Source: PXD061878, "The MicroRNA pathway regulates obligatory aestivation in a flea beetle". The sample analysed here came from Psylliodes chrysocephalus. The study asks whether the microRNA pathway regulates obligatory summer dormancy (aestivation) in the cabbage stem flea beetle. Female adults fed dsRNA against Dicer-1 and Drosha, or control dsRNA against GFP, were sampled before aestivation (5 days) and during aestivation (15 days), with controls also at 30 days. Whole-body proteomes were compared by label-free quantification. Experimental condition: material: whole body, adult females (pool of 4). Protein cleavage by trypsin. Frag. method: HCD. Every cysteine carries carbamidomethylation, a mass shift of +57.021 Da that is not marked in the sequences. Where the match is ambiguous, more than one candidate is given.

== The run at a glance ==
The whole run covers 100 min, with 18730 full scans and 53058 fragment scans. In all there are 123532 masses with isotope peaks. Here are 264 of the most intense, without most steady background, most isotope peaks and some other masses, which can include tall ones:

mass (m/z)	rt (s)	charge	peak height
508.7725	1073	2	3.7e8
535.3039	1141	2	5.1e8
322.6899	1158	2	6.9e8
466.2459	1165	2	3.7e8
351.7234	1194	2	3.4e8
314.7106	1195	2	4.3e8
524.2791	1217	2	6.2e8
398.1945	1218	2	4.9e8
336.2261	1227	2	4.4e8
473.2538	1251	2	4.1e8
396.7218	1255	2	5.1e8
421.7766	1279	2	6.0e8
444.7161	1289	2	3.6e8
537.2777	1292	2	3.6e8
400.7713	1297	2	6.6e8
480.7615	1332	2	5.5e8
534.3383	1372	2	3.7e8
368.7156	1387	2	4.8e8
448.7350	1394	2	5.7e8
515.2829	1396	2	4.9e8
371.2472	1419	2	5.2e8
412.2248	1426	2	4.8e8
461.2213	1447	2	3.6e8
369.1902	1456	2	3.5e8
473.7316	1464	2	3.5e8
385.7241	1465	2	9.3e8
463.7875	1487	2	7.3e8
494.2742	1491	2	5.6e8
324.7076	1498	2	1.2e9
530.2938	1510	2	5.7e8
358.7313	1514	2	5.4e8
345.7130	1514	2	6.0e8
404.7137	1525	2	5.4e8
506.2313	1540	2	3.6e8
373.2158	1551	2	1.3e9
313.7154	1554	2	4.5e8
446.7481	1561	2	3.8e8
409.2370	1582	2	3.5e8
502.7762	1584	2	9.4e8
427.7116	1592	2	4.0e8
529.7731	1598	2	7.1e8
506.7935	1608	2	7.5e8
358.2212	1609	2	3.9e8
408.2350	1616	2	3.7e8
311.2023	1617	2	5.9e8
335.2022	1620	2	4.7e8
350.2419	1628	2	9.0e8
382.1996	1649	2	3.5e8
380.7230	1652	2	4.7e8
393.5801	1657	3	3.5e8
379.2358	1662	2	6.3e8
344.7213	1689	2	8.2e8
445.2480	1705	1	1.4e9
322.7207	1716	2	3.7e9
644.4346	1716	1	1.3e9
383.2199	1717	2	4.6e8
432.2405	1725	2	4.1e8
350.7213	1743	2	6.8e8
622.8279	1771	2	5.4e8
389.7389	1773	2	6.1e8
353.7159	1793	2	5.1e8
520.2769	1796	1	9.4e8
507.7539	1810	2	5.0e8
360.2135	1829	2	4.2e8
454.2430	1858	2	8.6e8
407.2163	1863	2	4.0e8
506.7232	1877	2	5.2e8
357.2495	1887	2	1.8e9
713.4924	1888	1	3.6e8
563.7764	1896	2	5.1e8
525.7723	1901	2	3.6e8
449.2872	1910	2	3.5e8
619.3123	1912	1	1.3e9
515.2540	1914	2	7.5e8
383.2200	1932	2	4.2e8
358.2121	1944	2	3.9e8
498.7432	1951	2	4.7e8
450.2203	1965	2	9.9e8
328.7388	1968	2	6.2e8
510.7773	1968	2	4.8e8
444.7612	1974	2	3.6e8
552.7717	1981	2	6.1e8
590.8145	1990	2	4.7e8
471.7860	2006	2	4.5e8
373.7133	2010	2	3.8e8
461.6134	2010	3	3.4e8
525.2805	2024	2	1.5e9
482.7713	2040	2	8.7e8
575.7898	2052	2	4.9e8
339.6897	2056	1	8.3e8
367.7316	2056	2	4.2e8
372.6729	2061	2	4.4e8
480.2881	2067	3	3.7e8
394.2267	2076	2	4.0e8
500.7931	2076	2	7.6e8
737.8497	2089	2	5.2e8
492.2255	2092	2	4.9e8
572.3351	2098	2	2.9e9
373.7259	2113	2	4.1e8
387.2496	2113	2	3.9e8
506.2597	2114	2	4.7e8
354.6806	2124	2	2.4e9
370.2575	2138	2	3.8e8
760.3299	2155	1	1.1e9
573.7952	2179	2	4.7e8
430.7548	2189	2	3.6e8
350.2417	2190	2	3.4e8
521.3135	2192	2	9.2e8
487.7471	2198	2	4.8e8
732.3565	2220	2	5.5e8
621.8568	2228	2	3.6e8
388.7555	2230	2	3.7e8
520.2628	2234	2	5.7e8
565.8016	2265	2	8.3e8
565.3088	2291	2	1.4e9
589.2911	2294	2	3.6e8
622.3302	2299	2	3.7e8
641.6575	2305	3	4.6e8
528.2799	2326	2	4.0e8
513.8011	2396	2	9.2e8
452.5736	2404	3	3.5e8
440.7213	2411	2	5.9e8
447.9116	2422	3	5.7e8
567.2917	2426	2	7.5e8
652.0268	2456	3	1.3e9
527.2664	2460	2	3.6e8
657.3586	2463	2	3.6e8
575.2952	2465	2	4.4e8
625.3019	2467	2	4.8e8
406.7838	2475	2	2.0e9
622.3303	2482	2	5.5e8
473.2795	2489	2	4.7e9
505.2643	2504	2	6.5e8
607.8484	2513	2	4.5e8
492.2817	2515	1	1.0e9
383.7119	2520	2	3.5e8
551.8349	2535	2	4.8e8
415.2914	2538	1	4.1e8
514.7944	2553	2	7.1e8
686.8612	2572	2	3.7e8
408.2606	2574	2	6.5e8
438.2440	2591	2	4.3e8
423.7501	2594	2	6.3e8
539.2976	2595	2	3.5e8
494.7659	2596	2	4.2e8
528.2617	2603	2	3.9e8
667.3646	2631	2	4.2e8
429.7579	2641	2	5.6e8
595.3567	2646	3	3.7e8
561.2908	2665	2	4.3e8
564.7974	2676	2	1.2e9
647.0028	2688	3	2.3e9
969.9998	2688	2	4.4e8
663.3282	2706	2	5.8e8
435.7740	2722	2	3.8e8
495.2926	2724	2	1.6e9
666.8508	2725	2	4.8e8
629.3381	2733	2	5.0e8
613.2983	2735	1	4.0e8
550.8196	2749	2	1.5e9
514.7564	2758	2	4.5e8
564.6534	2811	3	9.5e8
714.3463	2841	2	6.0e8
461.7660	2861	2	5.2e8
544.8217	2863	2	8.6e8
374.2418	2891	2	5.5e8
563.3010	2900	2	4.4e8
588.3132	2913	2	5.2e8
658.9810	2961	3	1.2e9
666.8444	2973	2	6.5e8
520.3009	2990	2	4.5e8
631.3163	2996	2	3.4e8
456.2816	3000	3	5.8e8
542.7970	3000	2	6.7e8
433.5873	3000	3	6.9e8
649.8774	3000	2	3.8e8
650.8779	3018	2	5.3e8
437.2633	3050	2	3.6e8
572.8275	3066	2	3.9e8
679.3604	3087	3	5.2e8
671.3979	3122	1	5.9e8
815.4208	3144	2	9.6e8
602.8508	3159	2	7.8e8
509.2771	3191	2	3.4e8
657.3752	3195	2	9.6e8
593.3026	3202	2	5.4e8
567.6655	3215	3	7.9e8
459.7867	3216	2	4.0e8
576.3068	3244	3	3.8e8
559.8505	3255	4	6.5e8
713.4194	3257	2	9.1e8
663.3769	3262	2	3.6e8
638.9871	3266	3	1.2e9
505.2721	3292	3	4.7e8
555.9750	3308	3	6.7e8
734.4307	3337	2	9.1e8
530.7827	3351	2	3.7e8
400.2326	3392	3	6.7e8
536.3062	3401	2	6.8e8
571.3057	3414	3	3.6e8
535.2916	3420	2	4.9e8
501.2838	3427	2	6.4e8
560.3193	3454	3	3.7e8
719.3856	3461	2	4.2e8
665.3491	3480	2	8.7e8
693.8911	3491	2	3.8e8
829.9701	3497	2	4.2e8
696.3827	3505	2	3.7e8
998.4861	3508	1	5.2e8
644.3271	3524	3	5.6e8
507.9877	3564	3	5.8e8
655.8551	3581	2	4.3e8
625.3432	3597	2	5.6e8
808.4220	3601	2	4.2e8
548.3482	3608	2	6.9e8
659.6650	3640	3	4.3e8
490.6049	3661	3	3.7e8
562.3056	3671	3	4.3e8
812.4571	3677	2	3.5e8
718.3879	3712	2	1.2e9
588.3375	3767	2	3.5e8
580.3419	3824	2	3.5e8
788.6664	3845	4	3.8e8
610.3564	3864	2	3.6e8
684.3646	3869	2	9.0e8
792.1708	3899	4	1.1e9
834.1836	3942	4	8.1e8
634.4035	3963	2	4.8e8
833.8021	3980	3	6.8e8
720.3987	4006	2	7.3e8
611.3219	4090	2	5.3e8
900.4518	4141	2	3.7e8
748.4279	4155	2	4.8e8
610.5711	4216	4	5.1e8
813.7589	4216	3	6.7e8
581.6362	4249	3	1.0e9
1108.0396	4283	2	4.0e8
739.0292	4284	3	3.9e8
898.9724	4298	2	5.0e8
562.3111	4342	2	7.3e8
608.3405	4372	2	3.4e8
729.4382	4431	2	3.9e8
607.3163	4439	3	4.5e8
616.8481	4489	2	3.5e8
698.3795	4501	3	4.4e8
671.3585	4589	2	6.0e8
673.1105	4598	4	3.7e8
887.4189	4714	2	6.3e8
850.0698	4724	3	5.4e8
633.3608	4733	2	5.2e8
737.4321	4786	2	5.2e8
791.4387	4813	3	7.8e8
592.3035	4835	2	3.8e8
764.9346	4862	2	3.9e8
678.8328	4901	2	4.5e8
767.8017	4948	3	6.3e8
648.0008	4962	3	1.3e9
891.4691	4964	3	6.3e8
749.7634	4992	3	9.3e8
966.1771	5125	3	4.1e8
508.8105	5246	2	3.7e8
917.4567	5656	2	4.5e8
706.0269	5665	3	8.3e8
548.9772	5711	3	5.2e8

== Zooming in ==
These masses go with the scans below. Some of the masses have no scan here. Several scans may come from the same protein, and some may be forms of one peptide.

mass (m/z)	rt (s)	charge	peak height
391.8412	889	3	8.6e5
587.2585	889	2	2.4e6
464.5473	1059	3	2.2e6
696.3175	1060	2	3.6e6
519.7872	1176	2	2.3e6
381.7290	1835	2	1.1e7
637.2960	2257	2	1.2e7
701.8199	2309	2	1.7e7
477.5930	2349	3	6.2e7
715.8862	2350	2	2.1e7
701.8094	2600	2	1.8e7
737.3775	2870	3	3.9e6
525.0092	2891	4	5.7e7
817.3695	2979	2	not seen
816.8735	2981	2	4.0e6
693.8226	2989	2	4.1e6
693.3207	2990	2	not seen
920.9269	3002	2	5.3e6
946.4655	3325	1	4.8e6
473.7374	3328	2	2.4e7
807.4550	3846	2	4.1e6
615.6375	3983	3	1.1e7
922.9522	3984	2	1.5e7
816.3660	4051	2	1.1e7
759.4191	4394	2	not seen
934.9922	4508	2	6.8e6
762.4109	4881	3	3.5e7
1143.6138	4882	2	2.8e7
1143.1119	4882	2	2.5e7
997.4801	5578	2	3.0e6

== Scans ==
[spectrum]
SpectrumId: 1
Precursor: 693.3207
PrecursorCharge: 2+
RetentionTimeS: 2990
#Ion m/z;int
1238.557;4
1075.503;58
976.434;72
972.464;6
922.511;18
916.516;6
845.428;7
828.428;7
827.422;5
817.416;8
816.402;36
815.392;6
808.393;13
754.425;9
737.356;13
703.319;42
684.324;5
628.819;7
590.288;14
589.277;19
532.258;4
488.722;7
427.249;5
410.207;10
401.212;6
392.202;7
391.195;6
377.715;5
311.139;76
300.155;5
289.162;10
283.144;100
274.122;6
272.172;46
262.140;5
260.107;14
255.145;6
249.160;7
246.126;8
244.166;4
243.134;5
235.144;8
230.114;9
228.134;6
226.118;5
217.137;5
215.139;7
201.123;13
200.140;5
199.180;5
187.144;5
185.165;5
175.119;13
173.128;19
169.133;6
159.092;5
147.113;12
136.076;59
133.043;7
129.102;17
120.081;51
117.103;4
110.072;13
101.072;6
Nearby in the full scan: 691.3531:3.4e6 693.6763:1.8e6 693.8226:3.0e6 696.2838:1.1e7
Match: FYVCLNGMEPR
Estimated probability: 99%
Other possibilities: none
From: Chitin-binding type-2 domain-containing protein (PSYICH_LOCUS1963, A0A9P0G3C1)
Annotation: 283.144 = a2 | 311.139 = b2 | 976.434 = y8 | 136.076 = imm Y | 1075.503 = y9 | 120.081 = imm F | 272.172 = y2 | 703.319 = y6 | 816.402 = y7 | 589.277 = y5 | 260.107 = internal VC | 175.119 = y1 | 410.207 = b3 | 246.126 = internal CL-28 | 133.043 = imm C(cam) | 488.722 = y8(2+) | 401.212 = y3 | 274.122 = internal CL | 228.134 = internal LN | 255.145 = y2-17 | 200.140 = internal LN-28 | 1238.557 = y10 | 532.258 = y4

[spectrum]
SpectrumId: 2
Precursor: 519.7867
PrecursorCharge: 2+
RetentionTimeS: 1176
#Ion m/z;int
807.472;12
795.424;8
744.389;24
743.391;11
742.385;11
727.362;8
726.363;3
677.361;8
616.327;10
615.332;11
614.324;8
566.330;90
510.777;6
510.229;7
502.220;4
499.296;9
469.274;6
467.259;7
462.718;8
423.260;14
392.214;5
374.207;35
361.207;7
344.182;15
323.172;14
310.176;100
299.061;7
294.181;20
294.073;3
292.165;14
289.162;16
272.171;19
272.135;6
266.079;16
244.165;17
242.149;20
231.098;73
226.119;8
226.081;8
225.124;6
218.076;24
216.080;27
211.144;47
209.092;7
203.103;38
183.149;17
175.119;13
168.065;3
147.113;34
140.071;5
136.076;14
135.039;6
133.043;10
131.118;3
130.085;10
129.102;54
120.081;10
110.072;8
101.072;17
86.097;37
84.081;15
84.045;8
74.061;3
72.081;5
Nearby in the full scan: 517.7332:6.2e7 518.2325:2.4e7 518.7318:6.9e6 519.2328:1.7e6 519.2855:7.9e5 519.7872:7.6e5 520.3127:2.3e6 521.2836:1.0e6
Match: TELQPPQPK with an M+1 precursor
Estimated probability: 99%
Other possibilities: none
From: Chitin-binding type-2 domain-containing protein (PSYICH_LOCUS1963, A0A9P0G3C1)
Annotation: 566.330 = y5 | 231.098 = b2 | 129.102 = y1-18 | 203.103 = a2 | 86.097 = imm L/I | 147.113 = y1 | 244.165 = y2 | 101.072 = imm Q | 84.081 = imm K-17 | 344.182 = b3 | 323.172 = internal QPP | 807.472 = y7 | 130.085 = y1-17 | 84.045 = imm E-18 | 677.361 = y6-17 | 510.777 = parent-17(2+) | 469.274 = y4 | 74.061 = a1

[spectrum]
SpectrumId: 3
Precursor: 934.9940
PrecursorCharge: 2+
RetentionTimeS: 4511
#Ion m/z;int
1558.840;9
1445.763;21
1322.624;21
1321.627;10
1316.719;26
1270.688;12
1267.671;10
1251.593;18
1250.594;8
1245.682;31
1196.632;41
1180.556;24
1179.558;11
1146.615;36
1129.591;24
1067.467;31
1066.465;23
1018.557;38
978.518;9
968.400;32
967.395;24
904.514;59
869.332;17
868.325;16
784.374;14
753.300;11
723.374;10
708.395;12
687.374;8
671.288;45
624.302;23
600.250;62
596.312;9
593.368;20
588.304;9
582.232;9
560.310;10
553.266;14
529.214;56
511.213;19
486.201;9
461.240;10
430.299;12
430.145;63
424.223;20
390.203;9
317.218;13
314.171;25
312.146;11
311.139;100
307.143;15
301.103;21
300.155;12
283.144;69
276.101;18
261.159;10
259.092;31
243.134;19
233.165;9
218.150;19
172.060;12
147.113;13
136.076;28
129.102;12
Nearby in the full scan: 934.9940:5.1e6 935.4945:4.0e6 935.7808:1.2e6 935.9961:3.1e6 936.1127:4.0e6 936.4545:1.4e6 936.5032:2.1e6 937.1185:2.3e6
Match: YFIEAVQNPVDYLVAK
Estimated probability: 99%
Other possibilities: none
From: Lipase domain-containing protein (PSYICH_LOCUS2589, A0A9P0G961)
Annotation: 311.139 = b2 | 283.144 = a2 | 904.514 = y8 | 1018.557 = y9 | 1146.615 = y10 | 1245.682 = y11 | 136.076 = imm Y | 1316.719 = y12 | 314.171 = internal IEA | 1129.591 = y10-17 | 624.302 = b5 | 1445.763 = y13 | 424.223 = b3 | 593.368 = y5 | 218.150 = y2 | 243.134 = internal IE | 553.266 = b4 | 317.218 = y3 | 147.113 = y1 | 129.102 = y1-18 | 300.155 = internal EAV | 708.395 = y6 | 430.299 = y4 | 723.374 = b6 | 461.240 = internal FIEA | 261.159 = internal FI | 233.165 = internal FI-28 | 390.203 = internal FIE | 588.304 = internal PVDYL | 1558.840 = y14 | 596.312 = a5 | 687.374 = internal PVDYLV

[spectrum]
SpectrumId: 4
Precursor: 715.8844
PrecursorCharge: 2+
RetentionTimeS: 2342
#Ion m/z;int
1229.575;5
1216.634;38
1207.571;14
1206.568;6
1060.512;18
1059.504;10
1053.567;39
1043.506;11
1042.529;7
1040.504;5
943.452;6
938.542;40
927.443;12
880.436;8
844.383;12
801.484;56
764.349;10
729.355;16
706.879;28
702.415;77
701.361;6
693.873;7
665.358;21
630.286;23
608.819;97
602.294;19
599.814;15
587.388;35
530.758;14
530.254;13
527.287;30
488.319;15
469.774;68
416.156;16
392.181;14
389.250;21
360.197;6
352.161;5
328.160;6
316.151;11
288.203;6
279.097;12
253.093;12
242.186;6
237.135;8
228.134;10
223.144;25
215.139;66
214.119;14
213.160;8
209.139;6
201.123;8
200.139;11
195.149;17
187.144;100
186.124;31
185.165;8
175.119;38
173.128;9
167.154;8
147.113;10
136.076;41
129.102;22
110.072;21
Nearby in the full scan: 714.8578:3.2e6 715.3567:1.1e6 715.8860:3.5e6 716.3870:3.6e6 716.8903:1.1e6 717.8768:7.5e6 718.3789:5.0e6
Match: TLYDHVDVVTIR
Estimated probability: 99%
Other possibilities: none
From: Isocitrate dehydrogenase [NAD] subunit, mitochondrial (PSYICH_LOCUS1869, A0A9P0CB02)
Annotation: 187.144 = a2 | 608.819 = y10(2+) | 702.415 = y6 | 469.774 = y8(2+) | 215.139 = b2 | 801.484 = y7 | 136.076 = imm Y | 938.542 = y8 | 1053.567 = y9 | 175.119 = y1 | 1216.634 = y10 | 587.388 = y5 | 527.287 = y9(2+) | 706.879 = parent-18(2+) | 630.286 = b5 | 110.072 = imm H | 665.358 = y11(2+) | 389.250 = y3 | 602.294 = a5 | 729.355 = b6 | 416.156 = internal YDH | 599.814 = y10-18(2+) | 488.319 = y4 | 392.181 = internal LYD | 279.097 = internal YD | 844.383 = b7 | 253.093 = internal DH | 173.128 = internal VT-28 | 201.123 = internal VT | 237.135 = internal HV | 1042.529 = b9 | 701.361 = a6 | 943.452 = b8 | 209.139 = internal HV-28 | 288.203 = y2 | 352.161 = internal DHV

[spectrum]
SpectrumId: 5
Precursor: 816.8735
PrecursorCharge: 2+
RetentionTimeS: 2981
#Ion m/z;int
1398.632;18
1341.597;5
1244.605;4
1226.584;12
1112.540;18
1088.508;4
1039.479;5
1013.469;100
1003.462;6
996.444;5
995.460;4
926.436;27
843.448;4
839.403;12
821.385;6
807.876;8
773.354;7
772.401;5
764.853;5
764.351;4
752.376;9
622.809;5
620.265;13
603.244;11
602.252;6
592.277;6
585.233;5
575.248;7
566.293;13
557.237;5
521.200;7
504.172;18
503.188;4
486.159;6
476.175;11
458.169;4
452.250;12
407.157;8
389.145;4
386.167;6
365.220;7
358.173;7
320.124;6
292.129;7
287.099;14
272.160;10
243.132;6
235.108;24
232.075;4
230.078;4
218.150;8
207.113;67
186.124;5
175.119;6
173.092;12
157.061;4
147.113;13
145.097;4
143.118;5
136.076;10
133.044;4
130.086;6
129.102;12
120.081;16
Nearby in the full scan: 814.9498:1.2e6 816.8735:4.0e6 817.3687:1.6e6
Match: SFGDNVSSSWNSFAK
Estimated probability: 90%
Other possibilities: none
From: Lipase domain-containing protein (PSYICH_LOCUS2589, A0A9P0G961)
Annotation: 1013.469 = y9 | 207.113 = a2 | 926.436 = y8 | 235.108 = b2 | 1112.540 = y10 | 1398.632 = y13 | 504.172 = b5-17 | 120.081 = imm F | 287.099 = internal GDN | 620.265 = b6 | 566.293 = y5 | 147.113 = y1 | 1226.584 = y11 | 129.102 = y1-18 | 839.403 = y7 | 452.250 = y4 | 603.244 = b6-17 | 752.376 = y6 | 407.157 = b4 | 218.150 = y2 | 292.129 = b3 | 773.354 = y14(2+) | 521.200 = b5 | 365.220 = y3 | 386.167 = internal GDNV | 592.277 = a6 | 821.385 = y7-18 | 130.086 = y1-17 | 320.124 = internal FGD | 602.252 = b6-18 | 764.853 = y14-18(2+) M+1 | 1341.597 = y12 | 996.444 = y9-17 | 503.188 = b5-18 | 995.460 = y9-18 | 230.078 = internal DN | 389.145 = b4-18 | 764.351 = y14-18(2+)

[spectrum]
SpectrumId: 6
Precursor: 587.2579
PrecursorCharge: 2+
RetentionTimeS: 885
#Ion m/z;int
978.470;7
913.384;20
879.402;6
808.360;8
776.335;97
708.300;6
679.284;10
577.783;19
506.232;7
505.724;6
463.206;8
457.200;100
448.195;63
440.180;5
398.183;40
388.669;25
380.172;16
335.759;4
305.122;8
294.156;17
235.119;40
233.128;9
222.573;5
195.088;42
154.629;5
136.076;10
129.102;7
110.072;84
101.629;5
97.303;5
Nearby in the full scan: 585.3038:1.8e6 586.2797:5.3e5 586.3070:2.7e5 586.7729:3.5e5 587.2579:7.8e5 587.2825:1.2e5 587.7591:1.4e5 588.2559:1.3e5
Match: YPHPTDCQR
Estimated probability: 90%
Other possibilities: none
From: Chitin-binding type-2 domain-containing protein (PSYICH_LOCUS1963, A0A9P0G3C1)
Annotation: 457.200 = y7(2+) | 776.335 = y6 | 110.072 = imm H | 448.195 = y7-18(2+) | 235.119 = internal PH | 398.183 = b3 | 388.669 = y6(2+) | 913.384 = y7 | 380.172 = b3-18 | 136.076 = imm Y | 679.284 = y5 | 233.128 = a2 | 463.206 = y3 | 505.724 = y8(2+)

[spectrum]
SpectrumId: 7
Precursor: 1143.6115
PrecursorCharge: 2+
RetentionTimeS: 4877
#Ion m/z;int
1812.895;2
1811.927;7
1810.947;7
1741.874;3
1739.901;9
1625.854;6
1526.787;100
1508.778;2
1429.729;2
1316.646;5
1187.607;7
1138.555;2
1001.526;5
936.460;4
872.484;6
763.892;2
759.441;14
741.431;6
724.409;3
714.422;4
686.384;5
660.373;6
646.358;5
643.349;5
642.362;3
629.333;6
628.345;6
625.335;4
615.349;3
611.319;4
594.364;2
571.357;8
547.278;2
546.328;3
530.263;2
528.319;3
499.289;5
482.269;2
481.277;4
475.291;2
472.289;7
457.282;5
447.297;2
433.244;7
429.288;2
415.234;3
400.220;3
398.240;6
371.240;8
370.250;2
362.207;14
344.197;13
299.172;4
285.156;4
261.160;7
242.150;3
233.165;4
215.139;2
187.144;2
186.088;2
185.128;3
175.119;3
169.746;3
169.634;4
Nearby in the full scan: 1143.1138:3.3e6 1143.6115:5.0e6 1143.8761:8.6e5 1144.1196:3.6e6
Match: IFTIANVPIEWESVDVTPVR with an M+1 precursor
Estimated probability: 99%
Other possibilities: none
From: Isocitrate dehydrogenase [NAD] subunit, mitochondrial (PSYICH_LOCUS1869, A0A9P0CB02)
Annotation: 1526.787 = y13 | 362.207 = b3 | 759.441 = b7 | 344.197 = b3-18 | 1739.901 = y15 | 571.357 = y5 | 371.240 = y3 | 1187.607 = y10 | 1810.947 = y16 | 472.289 = y4 | 261.160 = b2 | 433.244 = internal FTIA | 1625.854 = y14 | 660.373 = b6 | 741.431 = b7-18 | 872.484 = y8 | 398.240 = internal IANV | 457.282 = b4-18 | 643.349 = b6-17 | 686.384 = y6 | 1316.646 = y11 | 1001.526 = y9 | 299.172 = internal IAN | 285.156 = internal ANV | 233.165 = a2 | 642.362 = b6-18 | 546.328 = b5 | 185.128 = internal IA | 175.119 = y1 | 528.319 = b5-18 | 400.220 = internal TIAN | 763.892 = y13(2+) | 1429.729 = y12 | 215.139 = internal TI | 475.291 = b4 | 187.144 = internal TI-28 | 1508.778 = y13-18 | 447.297 = a4 | 186.088 = internal AN

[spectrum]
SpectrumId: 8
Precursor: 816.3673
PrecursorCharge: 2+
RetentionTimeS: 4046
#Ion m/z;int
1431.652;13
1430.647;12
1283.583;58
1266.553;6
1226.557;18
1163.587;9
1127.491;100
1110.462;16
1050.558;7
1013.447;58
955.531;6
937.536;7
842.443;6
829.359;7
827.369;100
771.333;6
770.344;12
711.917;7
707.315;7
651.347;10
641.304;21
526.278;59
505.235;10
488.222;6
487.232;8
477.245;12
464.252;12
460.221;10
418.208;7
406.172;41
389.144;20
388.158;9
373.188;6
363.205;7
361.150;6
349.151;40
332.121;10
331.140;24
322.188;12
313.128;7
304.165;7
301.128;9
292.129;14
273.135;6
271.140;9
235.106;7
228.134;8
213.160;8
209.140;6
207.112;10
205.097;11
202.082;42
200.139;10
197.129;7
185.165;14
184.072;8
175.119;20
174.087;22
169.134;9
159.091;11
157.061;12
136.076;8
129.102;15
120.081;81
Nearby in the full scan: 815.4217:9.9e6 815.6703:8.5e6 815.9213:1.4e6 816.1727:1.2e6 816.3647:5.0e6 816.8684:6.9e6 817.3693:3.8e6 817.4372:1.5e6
Match: NSFGVNWGEDGFFR
Estimated probability: 99%
Other possibilities: none
From: Uncharacterized protein (PSYICH_LOCUS13693, A0A9P0GJ78)
Annotation: 827.369 = y7 | 1127.491 = y9 | 120.081 = imm F | 526.278 = y4 | 1013.447 = y8 | 1283.583 = y11 | 202.082 = b2 | 406.172 = b4 | 349.151 = b3 | 331.140 = b3-18 | 174.087 = a2 | 641.304 = y5 | 175.119 = y1 | 389.144 = b4-17 | 1226.557 = y10 | 1110.462 = y9-17 | 292.129 = internal SFG | 1431.652 = y12 M+1 | 1430.647 = y12 | 770.344 = y6 | 322.188 = y2 | 477.245 = a5 | 205.097 = internal FG | 159.091 = imm W | 332.121 = b3-17 | 505.235 = b5 | 207.112 = internal SF-28 | 388.158 = b4-18 | 301.128 = internal NW | 271.140 = internal GVN | 184.072 = b2-18 | 487.232 = b5-18 | 707.315 = y12-17(2+) | 418.208 = internal FGVN | 235.106 = internal SF | 304.165 = internal FGV | 273.135 = internal NW-28 | 1266.553 = y11-17

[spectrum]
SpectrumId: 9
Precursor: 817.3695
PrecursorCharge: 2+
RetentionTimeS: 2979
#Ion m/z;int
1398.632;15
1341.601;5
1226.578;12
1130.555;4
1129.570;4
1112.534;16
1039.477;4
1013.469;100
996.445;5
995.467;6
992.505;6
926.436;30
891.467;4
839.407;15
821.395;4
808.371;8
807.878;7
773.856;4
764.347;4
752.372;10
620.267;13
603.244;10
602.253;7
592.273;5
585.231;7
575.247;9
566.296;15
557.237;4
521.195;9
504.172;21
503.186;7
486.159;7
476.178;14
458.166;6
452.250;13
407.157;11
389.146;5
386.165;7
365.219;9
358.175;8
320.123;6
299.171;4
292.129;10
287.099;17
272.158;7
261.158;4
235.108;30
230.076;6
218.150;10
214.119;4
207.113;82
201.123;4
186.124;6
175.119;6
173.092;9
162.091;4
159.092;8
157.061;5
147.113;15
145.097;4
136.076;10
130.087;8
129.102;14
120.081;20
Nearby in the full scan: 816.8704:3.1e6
Match: SFGDNVSSSWNSFAK with an M+1 precursor
Estimated probability: 99%
Other possibilities: none
From: Lipase domain-containing protein (PSYICH_LOCUS2589, A0A9P0G961)
Annotation: 1013.469 = y9 | 207.113 = a2 | 926.436 = y8 | 235.108 = b2 | 504.172 = b5-17 | 120.081 = imm F | 287.099 = internal GDN | 1112.534 = y10 | 1398.632 = y13 | 147.113 = y1 | 839.407 = y7 | 566.296 = y5 | 129.102 = y1-18 | 620.267 = b6 | 452.250 = y4 | 1226.578 = y11 | 407.157 = b4 | 292.129 = b3 | 218.150 = y2 | 752.372 = y6 | 603.244 = b6-17 | 365.219 = y3 | 521.195 = b5 | 130.087 = y1-17 | 159.092 = imm W | 602.253 = b6-18 | 503.186 = b5-18 | 386.165 = internal GDNV | 186.124 = internal NV-28 | 995.467 = y9-18 | 320.123 = internal FGD | 230.076 = internal DN | 592.273 = a6 | 996.445 = y9-17 | 389.146 = b4-18 | 1341.601 = y12 | 821.395 = y7-18 | 214.119 = internal NV | 201.123 = y2-17 | 764.347 = y14-18(2+)

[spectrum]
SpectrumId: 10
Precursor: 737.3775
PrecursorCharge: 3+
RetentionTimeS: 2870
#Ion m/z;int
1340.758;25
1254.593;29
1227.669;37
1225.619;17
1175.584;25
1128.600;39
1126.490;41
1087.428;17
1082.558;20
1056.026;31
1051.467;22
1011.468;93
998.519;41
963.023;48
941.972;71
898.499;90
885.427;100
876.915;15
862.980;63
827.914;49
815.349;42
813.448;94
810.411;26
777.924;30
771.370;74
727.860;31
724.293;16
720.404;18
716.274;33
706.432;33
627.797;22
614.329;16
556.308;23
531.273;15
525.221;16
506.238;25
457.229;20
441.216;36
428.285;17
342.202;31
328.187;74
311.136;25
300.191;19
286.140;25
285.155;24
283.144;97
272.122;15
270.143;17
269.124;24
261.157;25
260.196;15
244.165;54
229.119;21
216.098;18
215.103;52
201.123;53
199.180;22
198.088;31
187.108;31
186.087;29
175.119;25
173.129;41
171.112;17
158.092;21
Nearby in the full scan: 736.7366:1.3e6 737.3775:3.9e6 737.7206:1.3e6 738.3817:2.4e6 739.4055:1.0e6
Match: VDILDISTVKDPVVCDHER
Estimated probability: 99%
Other possibilities: none
From: Lipase domain-containing protein (PSYICH_LOCUS2589, A0A9P0G961)
Annotation: 885.427 = y15(2+) | 1011.468 = y8 | 771.370 = y13(2+) | 328.187 = b3 | 941.972 = y16(2+) | 201.123 = internal IS | 215.103 = b2 | 827.914 = y14(2+) | 815.349 = y6 | 998.519 = y17(2+) | 173.129 = internal IS-28 | 1126.490 = y9 | 441.216 = y3 | 716.274 = y5 | 727.860 = y12(2+) | 1056.026 = y18(2+) | 342.202 = internal DIL | 187.108 = a2 | 1254.593 = y10 | 506.238 = y8(2+) | 175.119 = y1 | 627.797 = y10(2+) | 158.092 = y1-17 | 229.119 = internal DI | 457.229 = internal DILD | 300.191 = a3 | 876.915 = y15-17(2+)

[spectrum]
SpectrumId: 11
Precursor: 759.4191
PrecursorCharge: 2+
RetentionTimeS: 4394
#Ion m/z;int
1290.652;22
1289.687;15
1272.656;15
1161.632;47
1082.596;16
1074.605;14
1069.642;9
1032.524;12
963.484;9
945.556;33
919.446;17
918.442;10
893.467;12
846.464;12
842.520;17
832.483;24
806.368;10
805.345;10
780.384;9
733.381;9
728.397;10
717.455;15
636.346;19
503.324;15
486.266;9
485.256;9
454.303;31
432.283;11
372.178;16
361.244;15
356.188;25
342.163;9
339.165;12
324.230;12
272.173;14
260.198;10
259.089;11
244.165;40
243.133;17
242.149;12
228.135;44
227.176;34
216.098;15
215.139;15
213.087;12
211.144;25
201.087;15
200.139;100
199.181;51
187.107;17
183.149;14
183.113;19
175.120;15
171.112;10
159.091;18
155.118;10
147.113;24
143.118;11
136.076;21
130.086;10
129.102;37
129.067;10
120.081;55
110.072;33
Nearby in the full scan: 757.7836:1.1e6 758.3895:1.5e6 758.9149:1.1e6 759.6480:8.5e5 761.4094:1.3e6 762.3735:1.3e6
Match: EAFTNIQFLPLPK
Estimated probability: 85%
Other possibilities: none
From: CRAL-TRIO domain-containing protein (PSYICH_LOCUS13396, A0A9P0DAQ8)
Annotation: 120.081 = imm F | 244.165 = y2 | 129.102 = y1-18 | 454.303 = y4 | 147.113 = y1 | 842.520 = y7 | 201.087 = b2 | 130.086 = y1-17 | 1069.642 = y9

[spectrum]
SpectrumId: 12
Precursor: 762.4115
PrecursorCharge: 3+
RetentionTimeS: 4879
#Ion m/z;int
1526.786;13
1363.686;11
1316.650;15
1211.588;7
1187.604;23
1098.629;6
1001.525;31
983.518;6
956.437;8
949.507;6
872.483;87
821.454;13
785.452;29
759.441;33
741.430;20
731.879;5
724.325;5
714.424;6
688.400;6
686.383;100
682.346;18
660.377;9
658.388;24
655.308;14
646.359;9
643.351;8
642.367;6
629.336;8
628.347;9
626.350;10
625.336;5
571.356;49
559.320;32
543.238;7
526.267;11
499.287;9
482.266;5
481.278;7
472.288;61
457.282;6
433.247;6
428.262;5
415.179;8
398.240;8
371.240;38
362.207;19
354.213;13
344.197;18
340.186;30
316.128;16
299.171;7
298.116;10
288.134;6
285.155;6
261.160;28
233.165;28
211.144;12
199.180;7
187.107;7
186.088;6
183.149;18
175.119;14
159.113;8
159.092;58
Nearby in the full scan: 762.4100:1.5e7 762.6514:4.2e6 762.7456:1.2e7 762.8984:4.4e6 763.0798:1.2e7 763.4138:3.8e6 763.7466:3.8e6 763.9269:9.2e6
Match: IFTIANVPIEWESVDVTPVR
Estimated probability: 99%
Other possibilities: none
From: Isocitrate dehydrogenase [NAD] subunit, mitochondrial (PSYICH_LOCUS1869, A0A9P0CB02)
Annotation: 686.383 = y6 | 872.483 = y8 | 472.288 = y4 | 159.092 = imm W | 571.356 = y5 | 371.240 = y3 | 759.441 = b7 | 1001.525 = y9 | 340.186 = internal PIE | 785.452 = y7 | 233.165 = a2 | 261.160 = b2 | 1187.604 = y10 | 741.430 = b7-18 | 362.207 = b3 | 183.149 = internal PI-28 | 344.197 = b3-18 | 316.128 = internal EW | 1316.650 = y11 | 655.308 = internal PIEWE | 175.119 = y1 | 1526.786 = y13 | 354.213 = y3-17 | 211.144 = internal PI | 526.267 = internal PIEW | 298.116 = internal EW-18 | 660.377 = b6 | 159.113 = internal SV-28 | 643.351 = b6-17 | 398.240 = internal IANV | 187.107 = internal SV | 299.171 = internal IAN | 288.134 = internal EW-28 | 433.247 = internal FTIA | 285.155 = internal ANV | 186.088 = internal AN | 642.367 = b6-18 | 1098.629 = b10 | 983.518 = y9-18 | 457.282 = b4-18

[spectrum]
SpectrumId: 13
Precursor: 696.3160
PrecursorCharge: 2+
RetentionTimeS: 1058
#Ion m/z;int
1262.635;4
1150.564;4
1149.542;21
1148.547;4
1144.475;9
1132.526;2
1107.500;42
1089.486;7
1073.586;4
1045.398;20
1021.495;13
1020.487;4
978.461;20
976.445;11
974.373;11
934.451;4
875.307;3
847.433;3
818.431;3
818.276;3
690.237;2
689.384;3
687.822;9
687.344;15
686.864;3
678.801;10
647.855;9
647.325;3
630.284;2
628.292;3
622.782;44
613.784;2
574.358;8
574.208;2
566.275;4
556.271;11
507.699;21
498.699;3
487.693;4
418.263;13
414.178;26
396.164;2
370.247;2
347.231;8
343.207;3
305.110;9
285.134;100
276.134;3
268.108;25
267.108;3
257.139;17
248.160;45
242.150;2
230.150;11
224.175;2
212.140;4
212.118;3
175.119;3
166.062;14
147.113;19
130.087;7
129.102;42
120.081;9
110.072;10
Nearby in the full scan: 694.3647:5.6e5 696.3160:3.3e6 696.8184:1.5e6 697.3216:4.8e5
Match: FHECEDGVAVTK
Estimated probability: 99%
Other possibilities: none
From: Chitin-binding type-2 domain-containing protein (PSYICH_LOCUS1963, A0A9P0G3C1)
Annotation: 285.134 = b2 | 248.160 = y2 | 622.782 = y11(2+) | 1107.500 = y10 | 129.102 = y1-18 | 414.178 = b3 | 978.461 = y9 | 1045.398 = b9 | 147.113 = y1 | 257.139 = a2 | 418.263 = y4 | 230.150 = y2-18 | 974.373 = b8 | 110.072 = imm H | 1144.475 = b10 | 120.081 = imm F | 347.231 = y3 | 574.358 = y6 | 130.087 = y1-17 | 1089.486 = y10-18 | 487.693 = b8(2+) | 267.108 = internal HE | 875.307 = b7 | 689.384 = y7 | 818.276 = b6 | 818.431 = y8 | 574.208 = b4 | 613.784 = y11-18(2+) | 396.164 = b3-18

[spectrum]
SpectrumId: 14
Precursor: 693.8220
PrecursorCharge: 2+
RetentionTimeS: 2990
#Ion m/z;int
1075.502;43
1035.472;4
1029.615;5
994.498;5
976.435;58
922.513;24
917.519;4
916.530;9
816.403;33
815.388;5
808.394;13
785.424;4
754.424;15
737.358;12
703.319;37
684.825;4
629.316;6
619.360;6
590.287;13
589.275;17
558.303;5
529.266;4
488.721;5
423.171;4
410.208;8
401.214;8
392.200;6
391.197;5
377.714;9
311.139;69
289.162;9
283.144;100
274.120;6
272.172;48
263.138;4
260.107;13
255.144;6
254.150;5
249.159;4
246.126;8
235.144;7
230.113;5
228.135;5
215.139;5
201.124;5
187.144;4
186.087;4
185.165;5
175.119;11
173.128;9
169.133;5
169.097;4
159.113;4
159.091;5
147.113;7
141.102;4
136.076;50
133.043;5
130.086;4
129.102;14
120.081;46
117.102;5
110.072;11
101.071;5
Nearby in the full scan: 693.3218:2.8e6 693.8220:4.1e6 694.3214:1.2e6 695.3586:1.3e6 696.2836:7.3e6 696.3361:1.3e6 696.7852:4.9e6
Match: FYVCLNGMEPR with an M+1 precursor
Estimated probability: 99%
Other possibilities: none
From: Chitin-binding type-2 domain-containing protein (PSYICH_LOCUS1963, A0A9P0G3C1)
Annotation: 283.144 = a2 | 311.139 = b2 | 976.435 = y8 | 136.076 = imm Y | 272.172 = y2 | 120.081 = imm F | 1075.502 = y9 | 703.319 = y6 | 816.403 = y7 | 589.275 = y5 | 260.107 = internal VC | 175.119 = y1 | 410.208 = b3 | 246.126 = internal CL-28 | 401.214 = y3 | 235.144 = internal YV-28 | 255.144 = y2-17 | 392.200 = b3-18 | 274.120 = internal CL | 133.043 = imm C(cam) | 488.721 = y8(2+) | 228.135 = internal LN | 423.171 = internal YVC | 263.138 = internal YV

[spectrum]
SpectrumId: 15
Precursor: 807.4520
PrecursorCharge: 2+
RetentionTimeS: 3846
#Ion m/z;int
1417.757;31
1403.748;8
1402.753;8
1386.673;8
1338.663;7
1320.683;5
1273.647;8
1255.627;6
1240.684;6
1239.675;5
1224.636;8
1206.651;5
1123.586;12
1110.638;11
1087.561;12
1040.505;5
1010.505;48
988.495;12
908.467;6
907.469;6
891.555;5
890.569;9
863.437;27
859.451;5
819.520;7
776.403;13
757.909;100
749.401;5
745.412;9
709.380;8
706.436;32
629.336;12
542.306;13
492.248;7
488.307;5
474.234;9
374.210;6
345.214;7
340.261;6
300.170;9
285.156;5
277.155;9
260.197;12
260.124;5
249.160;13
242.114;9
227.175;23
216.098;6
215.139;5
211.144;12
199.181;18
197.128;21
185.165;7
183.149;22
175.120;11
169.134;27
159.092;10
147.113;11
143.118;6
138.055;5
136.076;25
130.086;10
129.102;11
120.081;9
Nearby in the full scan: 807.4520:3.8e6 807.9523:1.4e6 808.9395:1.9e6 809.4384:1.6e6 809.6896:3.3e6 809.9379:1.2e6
Match: LLLWVENPTAVETK with an M+1 precursor
Estimated probability: 99%
Other possibilities: none
From: Gem-associated protein 5 (PSYICH_LOCUS1519, A0A9P0G5A7)
Annotation: 227.175 = b2 | 199.181 = a2 | 1087.561 = y10 | 988.495 = y9 | 129.102 = y1-18 | 147.113 = y1 | 130.086 = y1-17 | 159.092 = imm W | 745.412 = y7 | 1273.647 = y11 | 1255.627 = y11-18 | 340.261 = b3 | 859.451 = y8

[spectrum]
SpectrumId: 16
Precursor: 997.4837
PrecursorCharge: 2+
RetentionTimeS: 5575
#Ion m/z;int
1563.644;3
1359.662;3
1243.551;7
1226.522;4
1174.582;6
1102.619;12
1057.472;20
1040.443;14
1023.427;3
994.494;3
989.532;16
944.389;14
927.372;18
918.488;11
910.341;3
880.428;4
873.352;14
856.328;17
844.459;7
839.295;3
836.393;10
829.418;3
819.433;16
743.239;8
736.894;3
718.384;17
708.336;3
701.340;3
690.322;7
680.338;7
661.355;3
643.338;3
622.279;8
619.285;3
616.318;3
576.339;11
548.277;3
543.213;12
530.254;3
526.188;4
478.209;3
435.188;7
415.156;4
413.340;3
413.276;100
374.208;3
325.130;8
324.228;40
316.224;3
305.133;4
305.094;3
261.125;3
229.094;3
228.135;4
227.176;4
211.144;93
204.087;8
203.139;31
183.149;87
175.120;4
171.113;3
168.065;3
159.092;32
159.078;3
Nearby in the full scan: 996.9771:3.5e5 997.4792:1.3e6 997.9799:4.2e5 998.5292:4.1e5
Match: DANNQCGIALWSSYPILA with an M+1 precursor
Estimated probability: 99%
Other possibilities: none
From: Uncharacterized protein (PSYICH_LOCUS13693, A0A9P0GJ78)
Annotation: 413.276 = y4 | 211.144 = internal PI | 183.149 = internal PI-28 | 324.228 = internal PIL | 159.092 = imm W | 203.139 = y2 | 1057.472 = b10 | 856.328 = b8-17 | 944.389 = b9 | 1040.443 = b10-17 | 873.352 = b8 | 543.213 = b5 | 576.339 = y5 | 743.239 = b7-17 | 1243.551 = b11 | 435.188 = internal SSYP | 526.188 = b5-17 | 227.176 = internal IL | 1226.522 = b11-17 | 415.156 = b4 | 1563.644 = b14-17 | 261.125 = internal YP | 159.078 = a2 | 229.094 = internal NN | 374.208 = internal YPI | 316.224 = y3 | 171.113 = internal GI

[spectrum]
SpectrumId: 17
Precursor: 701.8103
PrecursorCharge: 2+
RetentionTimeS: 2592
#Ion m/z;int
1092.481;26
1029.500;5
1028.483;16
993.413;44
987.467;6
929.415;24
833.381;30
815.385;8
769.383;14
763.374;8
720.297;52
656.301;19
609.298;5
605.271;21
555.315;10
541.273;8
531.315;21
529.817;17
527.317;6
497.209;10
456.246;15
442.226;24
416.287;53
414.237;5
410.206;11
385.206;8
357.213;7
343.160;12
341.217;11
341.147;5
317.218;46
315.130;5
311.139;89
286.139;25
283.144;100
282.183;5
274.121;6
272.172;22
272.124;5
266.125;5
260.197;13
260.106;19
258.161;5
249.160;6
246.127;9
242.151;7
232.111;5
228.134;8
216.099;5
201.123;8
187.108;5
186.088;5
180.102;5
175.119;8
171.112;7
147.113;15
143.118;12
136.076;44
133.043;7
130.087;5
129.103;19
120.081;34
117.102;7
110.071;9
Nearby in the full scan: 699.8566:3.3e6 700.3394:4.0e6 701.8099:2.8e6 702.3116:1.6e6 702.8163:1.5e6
Against scan 1, the neutral mass is about 16.98 Da heavier. The peaks in common include that scan's b2, b3, y1 and y2. Shifted by that mass, divided by the ion's charge: that scan's y6 to 720.297, y7 to 833.381, y8 to 993.413, y8(2+) to 497.209, y9 to 1092.481.
Match: FYVCLN[+0.9840]GM[+15.9949]EPR
Estimated probability: 99%
Other possibilities: none
From: Chitin-binding type-2 domain-containing protein (PSYICH_LOCUS1963, A0A9P0G3C1)
Annotation: 283.144 = a2 | 311.139 = b2 | 720.297 = y6 | 136.076 = imm Y | 993.413 = y8 | 120.081 = imm F | 833.381 = y7 | 1092.481 = y9 | 286.139 = internal LN[+0.9840]G | 929.415 = y8-64 | 272.172 = y2 | 605.271 = y5 | 656.301 = y6-64 | 260.106 = internal VC | 1028.483 = y9-64 | 769.383 = y7-64 | 410.206 = b3 | 497.209 = y8(2+) | 246.127 = internal CL-28 | 175.119 = y1 | 541.273 = y5-64 | 133.043 = imm C(cam) | 274.121 = internal CL | 232.111 = internal VC-28

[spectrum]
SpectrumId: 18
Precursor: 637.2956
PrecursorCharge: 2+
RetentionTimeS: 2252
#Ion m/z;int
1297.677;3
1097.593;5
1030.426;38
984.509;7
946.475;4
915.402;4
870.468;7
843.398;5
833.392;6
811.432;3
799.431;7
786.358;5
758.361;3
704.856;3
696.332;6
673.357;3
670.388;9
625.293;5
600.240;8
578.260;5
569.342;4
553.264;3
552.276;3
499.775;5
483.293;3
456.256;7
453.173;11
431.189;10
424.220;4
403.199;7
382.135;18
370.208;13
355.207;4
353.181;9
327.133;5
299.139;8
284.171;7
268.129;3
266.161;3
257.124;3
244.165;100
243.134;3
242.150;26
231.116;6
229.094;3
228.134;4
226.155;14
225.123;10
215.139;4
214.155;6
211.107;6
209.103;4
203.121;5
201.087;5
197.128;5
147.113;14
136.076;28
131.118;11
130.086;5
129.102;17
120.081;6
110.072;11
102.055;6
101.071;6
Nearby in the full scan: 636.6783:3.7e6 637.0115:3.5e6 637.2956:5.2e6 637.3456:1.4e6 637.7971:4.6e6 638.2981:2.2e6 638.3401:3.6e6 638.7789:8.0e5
Match: LN[-17.0265]GYFAHEDPK
Estimated probability: 65%
Other possibilities: none
From: Chitin-binding type-2 domain-containing protein (PSYICH_LOCUS1963, A0A9P0G3C1), if the peptide is right
Annotation: 244.165 = y2 | 1030.426 = b9 | 136.076 = imm Y | 382.135 = internal HED | 129.102 = y1-18 | 147.113 = y1 | 226.155 = y2-18 | 110.072 = imm H | 453.173 = internal AHED | 431.189 = b4 | 403.199 = a4 | 120.081 = imm F | 696.332 = y6 | 102.055 = imm E | 211.107 = b2 | 843.398 = y7 | 130.086 = y1-17 | 625.293 = y5 | 578.260 = b5 | 786.358 = b7 | 209.103 = internal AH | 915.402 = b8 | 268.129 = b3 | 758.361 = a7

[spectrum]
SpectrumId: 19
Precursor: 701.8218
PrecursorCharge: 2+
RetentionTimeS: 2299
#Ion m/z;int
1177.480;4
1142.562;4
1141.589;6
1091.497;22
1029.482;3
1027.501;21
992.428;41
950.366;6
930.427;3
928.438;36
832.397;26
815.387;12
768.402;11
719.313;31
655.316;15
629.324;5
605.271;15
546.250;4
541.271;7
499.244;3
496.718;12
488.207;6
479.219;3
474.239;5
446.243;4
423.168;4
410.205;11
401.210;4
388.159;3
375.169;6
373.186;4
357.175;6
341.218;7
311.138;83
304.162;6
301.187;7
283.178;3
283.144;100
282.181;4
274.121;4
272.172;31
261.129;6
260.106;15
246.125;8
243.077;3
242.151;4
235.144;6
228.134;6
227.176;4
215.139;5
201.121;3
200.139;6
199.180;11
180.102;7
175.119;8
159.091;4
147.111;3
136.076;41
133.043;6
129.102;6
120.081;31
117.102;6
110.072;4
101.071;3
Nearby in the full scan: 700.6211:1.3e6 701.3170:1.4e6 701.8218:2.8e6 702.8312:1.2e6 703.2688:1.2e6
Match: FYVCLNGM[+15.9949]EPR with an M+1 precursor
Estimated probability: 99%
Other possibilities: none
From: Chitin-binding type-2 domain-containing protein (PSYICH_LOCUS1963, A0A9P0G3C1)
Annotation: 283.144 = a2 | 311.138 = b2 | 992.428 = y8 | 136.076 = imm Y | 272.172 = y2 | 120.081 = imm F | 719.313 = y6 | 832.397 = y7 | 1091.497 = y9 | 1027.501 = y9-64 | 260.106 = internal VC | 655.316 = y6-64 | 605.271 = y5 | 496.718 = y8(2+) | 768.402 = y7-64 | 410.205 = b3 | 175.119 = y1 | 246.125 = internal CL-28 | 541.271 = y5-64 | 200.139 = internal LN-28 | 133.043 = imm C(cam) | 228.134 = internal LN | 488.207 = y8-17(2+) | 274.121 = internal CL | 423.168 = internal YVC | 546.250 = y9(2+) | 401.210 = y3

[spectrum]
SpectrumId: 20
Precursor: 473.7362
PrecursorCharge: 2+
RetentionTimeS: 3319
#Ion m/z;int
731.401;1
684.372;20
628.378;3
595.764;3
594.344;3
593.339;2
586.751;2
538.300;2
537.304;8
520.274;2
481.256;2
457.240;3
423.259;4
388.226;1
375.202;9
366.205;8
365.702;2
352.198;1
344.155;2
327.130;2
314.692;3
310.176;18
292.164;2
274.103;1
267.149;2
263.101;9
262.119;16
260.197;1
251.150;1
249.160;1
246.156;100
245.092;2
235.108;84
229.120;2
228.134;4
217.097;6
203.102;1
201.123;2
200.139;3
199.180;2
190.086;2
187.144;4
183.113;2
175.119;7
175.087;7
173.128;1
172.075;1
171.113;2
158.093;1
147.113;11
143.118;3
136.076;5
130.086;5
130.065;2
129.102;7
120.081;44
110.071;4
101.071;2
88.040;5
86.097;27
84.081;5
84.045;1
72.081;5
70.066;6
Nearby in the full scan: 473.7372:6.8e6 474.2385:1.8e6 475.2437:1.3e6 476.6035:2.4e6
Match: DFFNIYK
Estimated probability: 99%
Other possibilities: none
From: Lipase domain-containing protein (PSYICH_LOCUS2589, A0A9P0G961)
Annotation: 235.108 = a2 | 120.081 = imm F | 86.097 = imm L/I | 684.372 = y5 | 310.176 = y2 | 262.119 = internal FN | 147.113 = y1 | 375.202 = internal FNI | 263.101 = b2 | 537.304 = y4 | 129.102 = y1-18 | 130.086 = y1-17 | 136.076 = imm Y | 84.081 = imm K-17 | 88.040 = a1 | 423.259 = y3 | 228.134 = internal NI | 200.139 = internal NI-28 | 292.164 = y2-18 | 245.092 = b2-18 | 520.274 = y4-17

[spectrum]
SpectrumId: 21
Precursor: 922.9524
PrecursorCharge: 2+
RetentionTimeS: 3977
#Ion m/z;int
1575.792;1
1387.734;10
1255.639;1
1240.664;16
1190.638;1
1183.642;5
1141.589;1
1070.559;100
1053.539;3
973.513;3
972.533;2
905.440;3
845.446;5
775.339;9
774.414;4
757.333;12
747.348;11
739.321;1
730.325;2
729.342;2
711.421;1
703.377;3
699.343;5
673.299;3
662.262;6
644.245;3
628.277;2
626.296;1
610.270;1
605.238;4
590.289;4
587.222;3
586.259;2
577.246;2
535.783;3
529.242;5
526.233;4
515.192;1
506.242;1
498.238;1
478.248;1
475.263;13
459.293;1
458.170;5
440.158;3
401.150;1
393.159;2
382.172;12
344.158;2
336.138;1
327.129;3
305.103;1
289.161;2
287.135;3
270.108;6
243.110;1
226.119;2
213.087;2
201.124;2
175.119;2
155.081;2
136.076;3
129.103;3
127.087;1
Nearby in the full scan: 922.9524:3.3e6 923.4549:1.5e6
Match: GPDGMFGIPQAAIDSVNR
Estimated probability: 99%
Other possibilities: none
From: Isocitrate dehydrogenase [NAD] subunit, mitochondrial (PSYICH_LOCUS1869, A0A9P0CB02)
Annotation: 1070.559 = y10 | 1240.664 = y12 | 475.263 = y4 | 757.333 = b8-18 | 747.348 = a8 | 1387.734 = y13 | 775.339 = b8 | 270.108 = b3 | 662.262 = b7 | 1183.642 = y11 | 458.170 = b5 | 845.446 = y8 | 605.238 = b6 | 590.289 = y5 | 774.414 = y7 | 535.783 = y10(2+) | 703.377 = y6 | 587.222 = b6-18 | 1053.539 = y10-17 | 644.245 = b7-18 | 327.129 = b4 | 973.513 = y9 | 440.158 = b5-18 | 175.119 = y1 | 289.161 = y2 | 213.087 = internal PD | 393.159 = internal GMFG | 155.081 = b2 | 226.119 = internal PQ | 577.246 = a6 | 401.150 = internal PDGM | 1575.792 = y15 | 478.248 = y9-18(2+) | 336.138 = internal GMF | 127.087 = a2

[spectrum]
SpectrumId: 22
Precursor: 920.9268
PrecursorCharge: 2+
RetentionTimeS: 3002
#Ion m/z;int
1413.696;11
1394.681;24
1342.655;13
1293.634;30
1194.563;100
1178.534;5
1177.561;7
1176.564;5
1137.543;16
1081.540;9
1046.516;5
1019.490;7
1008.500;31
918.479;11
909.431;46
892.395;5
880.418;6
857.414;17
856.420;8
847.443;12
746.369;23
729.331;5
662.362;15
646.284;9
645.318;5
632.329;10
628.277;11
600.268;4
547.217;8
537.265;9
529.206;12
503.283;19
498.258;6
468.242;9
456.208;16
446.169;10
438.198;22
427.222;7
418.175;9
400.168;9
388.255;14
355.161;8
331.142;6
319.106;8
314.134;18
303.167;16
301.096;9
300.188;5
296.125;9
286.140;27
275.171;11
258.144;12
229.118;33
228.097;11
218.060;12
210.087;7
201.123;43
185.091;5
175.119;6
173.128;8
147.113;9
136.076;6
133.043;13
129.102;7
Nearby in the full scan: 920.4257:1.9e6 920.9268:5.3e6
Match: DLGCTVGEVYNEDLQK with an M+1 precursor
Estimated probability: 99%
Other possibilities: none
From: Chitin-binding type-2 domain-containing protein (PSYICH_LOCUS1963, A0A9P0G3C1)
Annotation: 1194.563 = y10 | 909.431 = y7 | 201.123 = a2 | 229.118 = b2 | 1008.500 = y8 | 1293.634 = y11 | 286.140 = b3 | 1394.681 = y12 | 746.369 = y6 | 503.283 = y4 | 1137.543 = y9 | 388.255 = y3 | 133.043 = imm C(cam) | 529.206 = b5-18 | 218.060 = internal GC | 258.144 = a3 | 275.171 = y2 | 628.277 = b6-18 | 632.329 = y5 | 446.169 = b4 | 147.113 = y1 | 301.096 = internal GCT-18 | 418.175 = a4 | 646.284 = b6 | 319.106 = internal GCT | 547.217 = b5 | 1177.561 = y10-18 M+1 | 129.102 = y1-18 | 331.142 = internal LGC | 136.076 = imm Y | 1176.564 = y10-18

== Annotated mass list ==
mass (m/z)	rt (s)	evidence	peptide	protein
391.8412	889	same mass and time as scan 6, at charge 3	YPHPTDCQR	Chitin-binding type-2 domain-containing protein (A0A9P0G3C1)
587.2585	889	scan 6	YPHPTDCQR	Chitin-binding type-2 domain-containing protein (A0A9P0G3C1)
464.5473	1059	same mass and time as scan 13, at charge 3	FHECEDGVAVTK	Chitin-binding type-2 domain-containing protein (A0A9P0G3C1)
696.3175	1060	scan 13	FHECEDGVAVTK	Chitin-binding type-2 domain-containing protein (A0A9P0G3C1)
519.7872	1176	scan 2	TELQPPQPK with an M+1 precursor	Chitin-binding type-2 domain-containing protein (A0A9P0G3C1)
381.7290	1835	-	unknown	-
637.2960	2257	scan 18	LN[-17.0265]GYFAHEDPK (uncertain)	Chitin-binding type-2 domain-containing protein (A0A9P0G3C1), if the peptide is right
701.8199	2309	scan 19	FYVCLNGM[+15.9949]EPR with an M+1 precursor	Chitin-binding type-2 domain-containing protein (A0A9P0G3C1)
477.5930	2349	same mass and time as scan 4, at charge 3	TLYDHVDVVTIR	Isocitrate dehydrogenase [NAD] subunit, mitochondrial (A0A9P0CB02)
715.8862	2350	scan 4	TLYDHVDVVTIR	Isocitrate dehydrogenase [NAD] subunit, mitochondrial (A0A9P0CB02)
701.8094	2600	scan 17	FYVCLN[+0.9840]GM[+15.9949]EPR	Chitin-binding type-2 domain-containing protein (A0A9P0G3C1)
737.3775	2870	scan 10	VDILDISTVKDPVVCDHER	Lipase domain-containing protein (A0A9P0G961)
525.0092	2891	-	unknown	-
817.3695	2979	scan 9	SFGDNVSSSWNSFAK with an M+1 precursor	Lipase domain-containing protein (A0A9P0G961)
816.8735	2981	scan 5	SFGDNVSSSWNSFAK	Lipase domain-containing protein (A0A9P0G961)
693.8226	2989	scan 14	FYVCLNGMEPR with an M+1 precursor	Chitin-binding type-2 domain-containing protein (A0A9P0G3C1)
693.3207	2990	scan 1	FYVCLNGMEPR	Chitin-binding type-2 domain-containing protein (A0A9P0G3C1)
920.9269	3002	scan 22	DLGCTVGEVYNEDLQK with an M+1 precursor	Chitin-binding type-2 domain-containing protein (A0A9P0G3C1)
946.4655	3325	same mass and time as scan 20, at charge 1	DFFNIYK	Lipase domain-containing protein (A0A9P0G961)
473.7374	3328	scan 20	DFFNIYK	Lipase domain-containing protein (A0A9P0G961)
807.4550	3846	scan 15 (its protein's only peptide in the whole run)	LLLWVENPTAVETK with an M+1 precursor	Gem-associated protein 5 (A0A9P0G5A7) (rests on one peptide)
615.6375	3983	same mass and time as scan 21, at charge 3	GPDGMFGIPQAAIDSVNR	Isocitrate dehydrogenase [NAD] subunit, mitochondrial (A0A9P0CB02)
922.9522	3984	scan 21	GPDGMFGIPQAAIDSVNR	Isocitrate dehydrogenase [NAD] subunit, mitochondrial (A0A9P0CB02)
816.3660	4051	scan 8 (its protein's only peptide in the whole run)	NSFGVNWGEDGFFR	Uncharacterized protein (A0A9P0GJ78) (rests on one peptide)
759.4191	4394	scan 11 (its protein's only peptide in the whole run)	EAFTNIQFLPLPK	CRAL-TRIO domain-containing protein (A0A9P0DAQ8) (rests on one peptide)
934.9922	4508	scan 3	YFIEAVQNPVDYLVAK	Lipase domain-containing protein (A0A9P0G961)
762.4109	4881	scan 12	IFTIANVPIEWESVDVTPVR	Isocitrate dehydrogenase [NAD] subunit, mitochondrial (A0A9P0CB02)
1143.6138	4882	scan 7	IFTIANVPIEWESVDVTPVR with an M+1 precursor	Isocitrate dehydrogenase [NAD] subunit, mitochondrial (A0A9P0CB02)
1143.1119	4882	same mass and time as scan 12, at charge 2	IFTIANVPIEWESVDVTPVR	Isocitrate dehydrogenase [NAD] subunit, mitochondrial (A0A9P0CB02)
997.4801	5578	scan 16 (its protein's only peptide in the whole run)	DANNQCGIALWSSYPILA with an M+1 precursor	Uncharacterized protein (A0A9P0GJ78) (rests on one peptide)

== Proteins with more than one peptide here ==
- Scans 1, 2, 6, 13, 14, 17, 19 and 22: 5 peptides of Chitin-binding type-2 domain-containing protein (PSYICH_LOCUS1963, A0A9P0G3C1). These scans cover residues 36-47, 77-85 and 174-209 of its 238 residues. Scan 18 may belong here too.
- Scans 3, 5, 9, 10 and 20: 4 peptides of Lipase domain-containing protein (PSYICH_LOCUS2589, A0A9P0G961). These scans cover residues 29-35, 253-271, 275-290 and 352-366 of its 370 residues.
- Scans 4, 7, 12 and 21: 3 peptides of Isocitrate dehydrogenase [NAD] subunit, mitochondrial (PSYICH_LOCUS1869, A0A9P0CB02). These scans cover residues 75-112 and 157-168 of its 386 residues.
- Scans 8 and 16: 2 peptides of Uncharacterized protein (PSYICH_LOCUS13693, A0A9P0GJ78). These scans cover residues 292-305 and 309-326 of its 326 residues.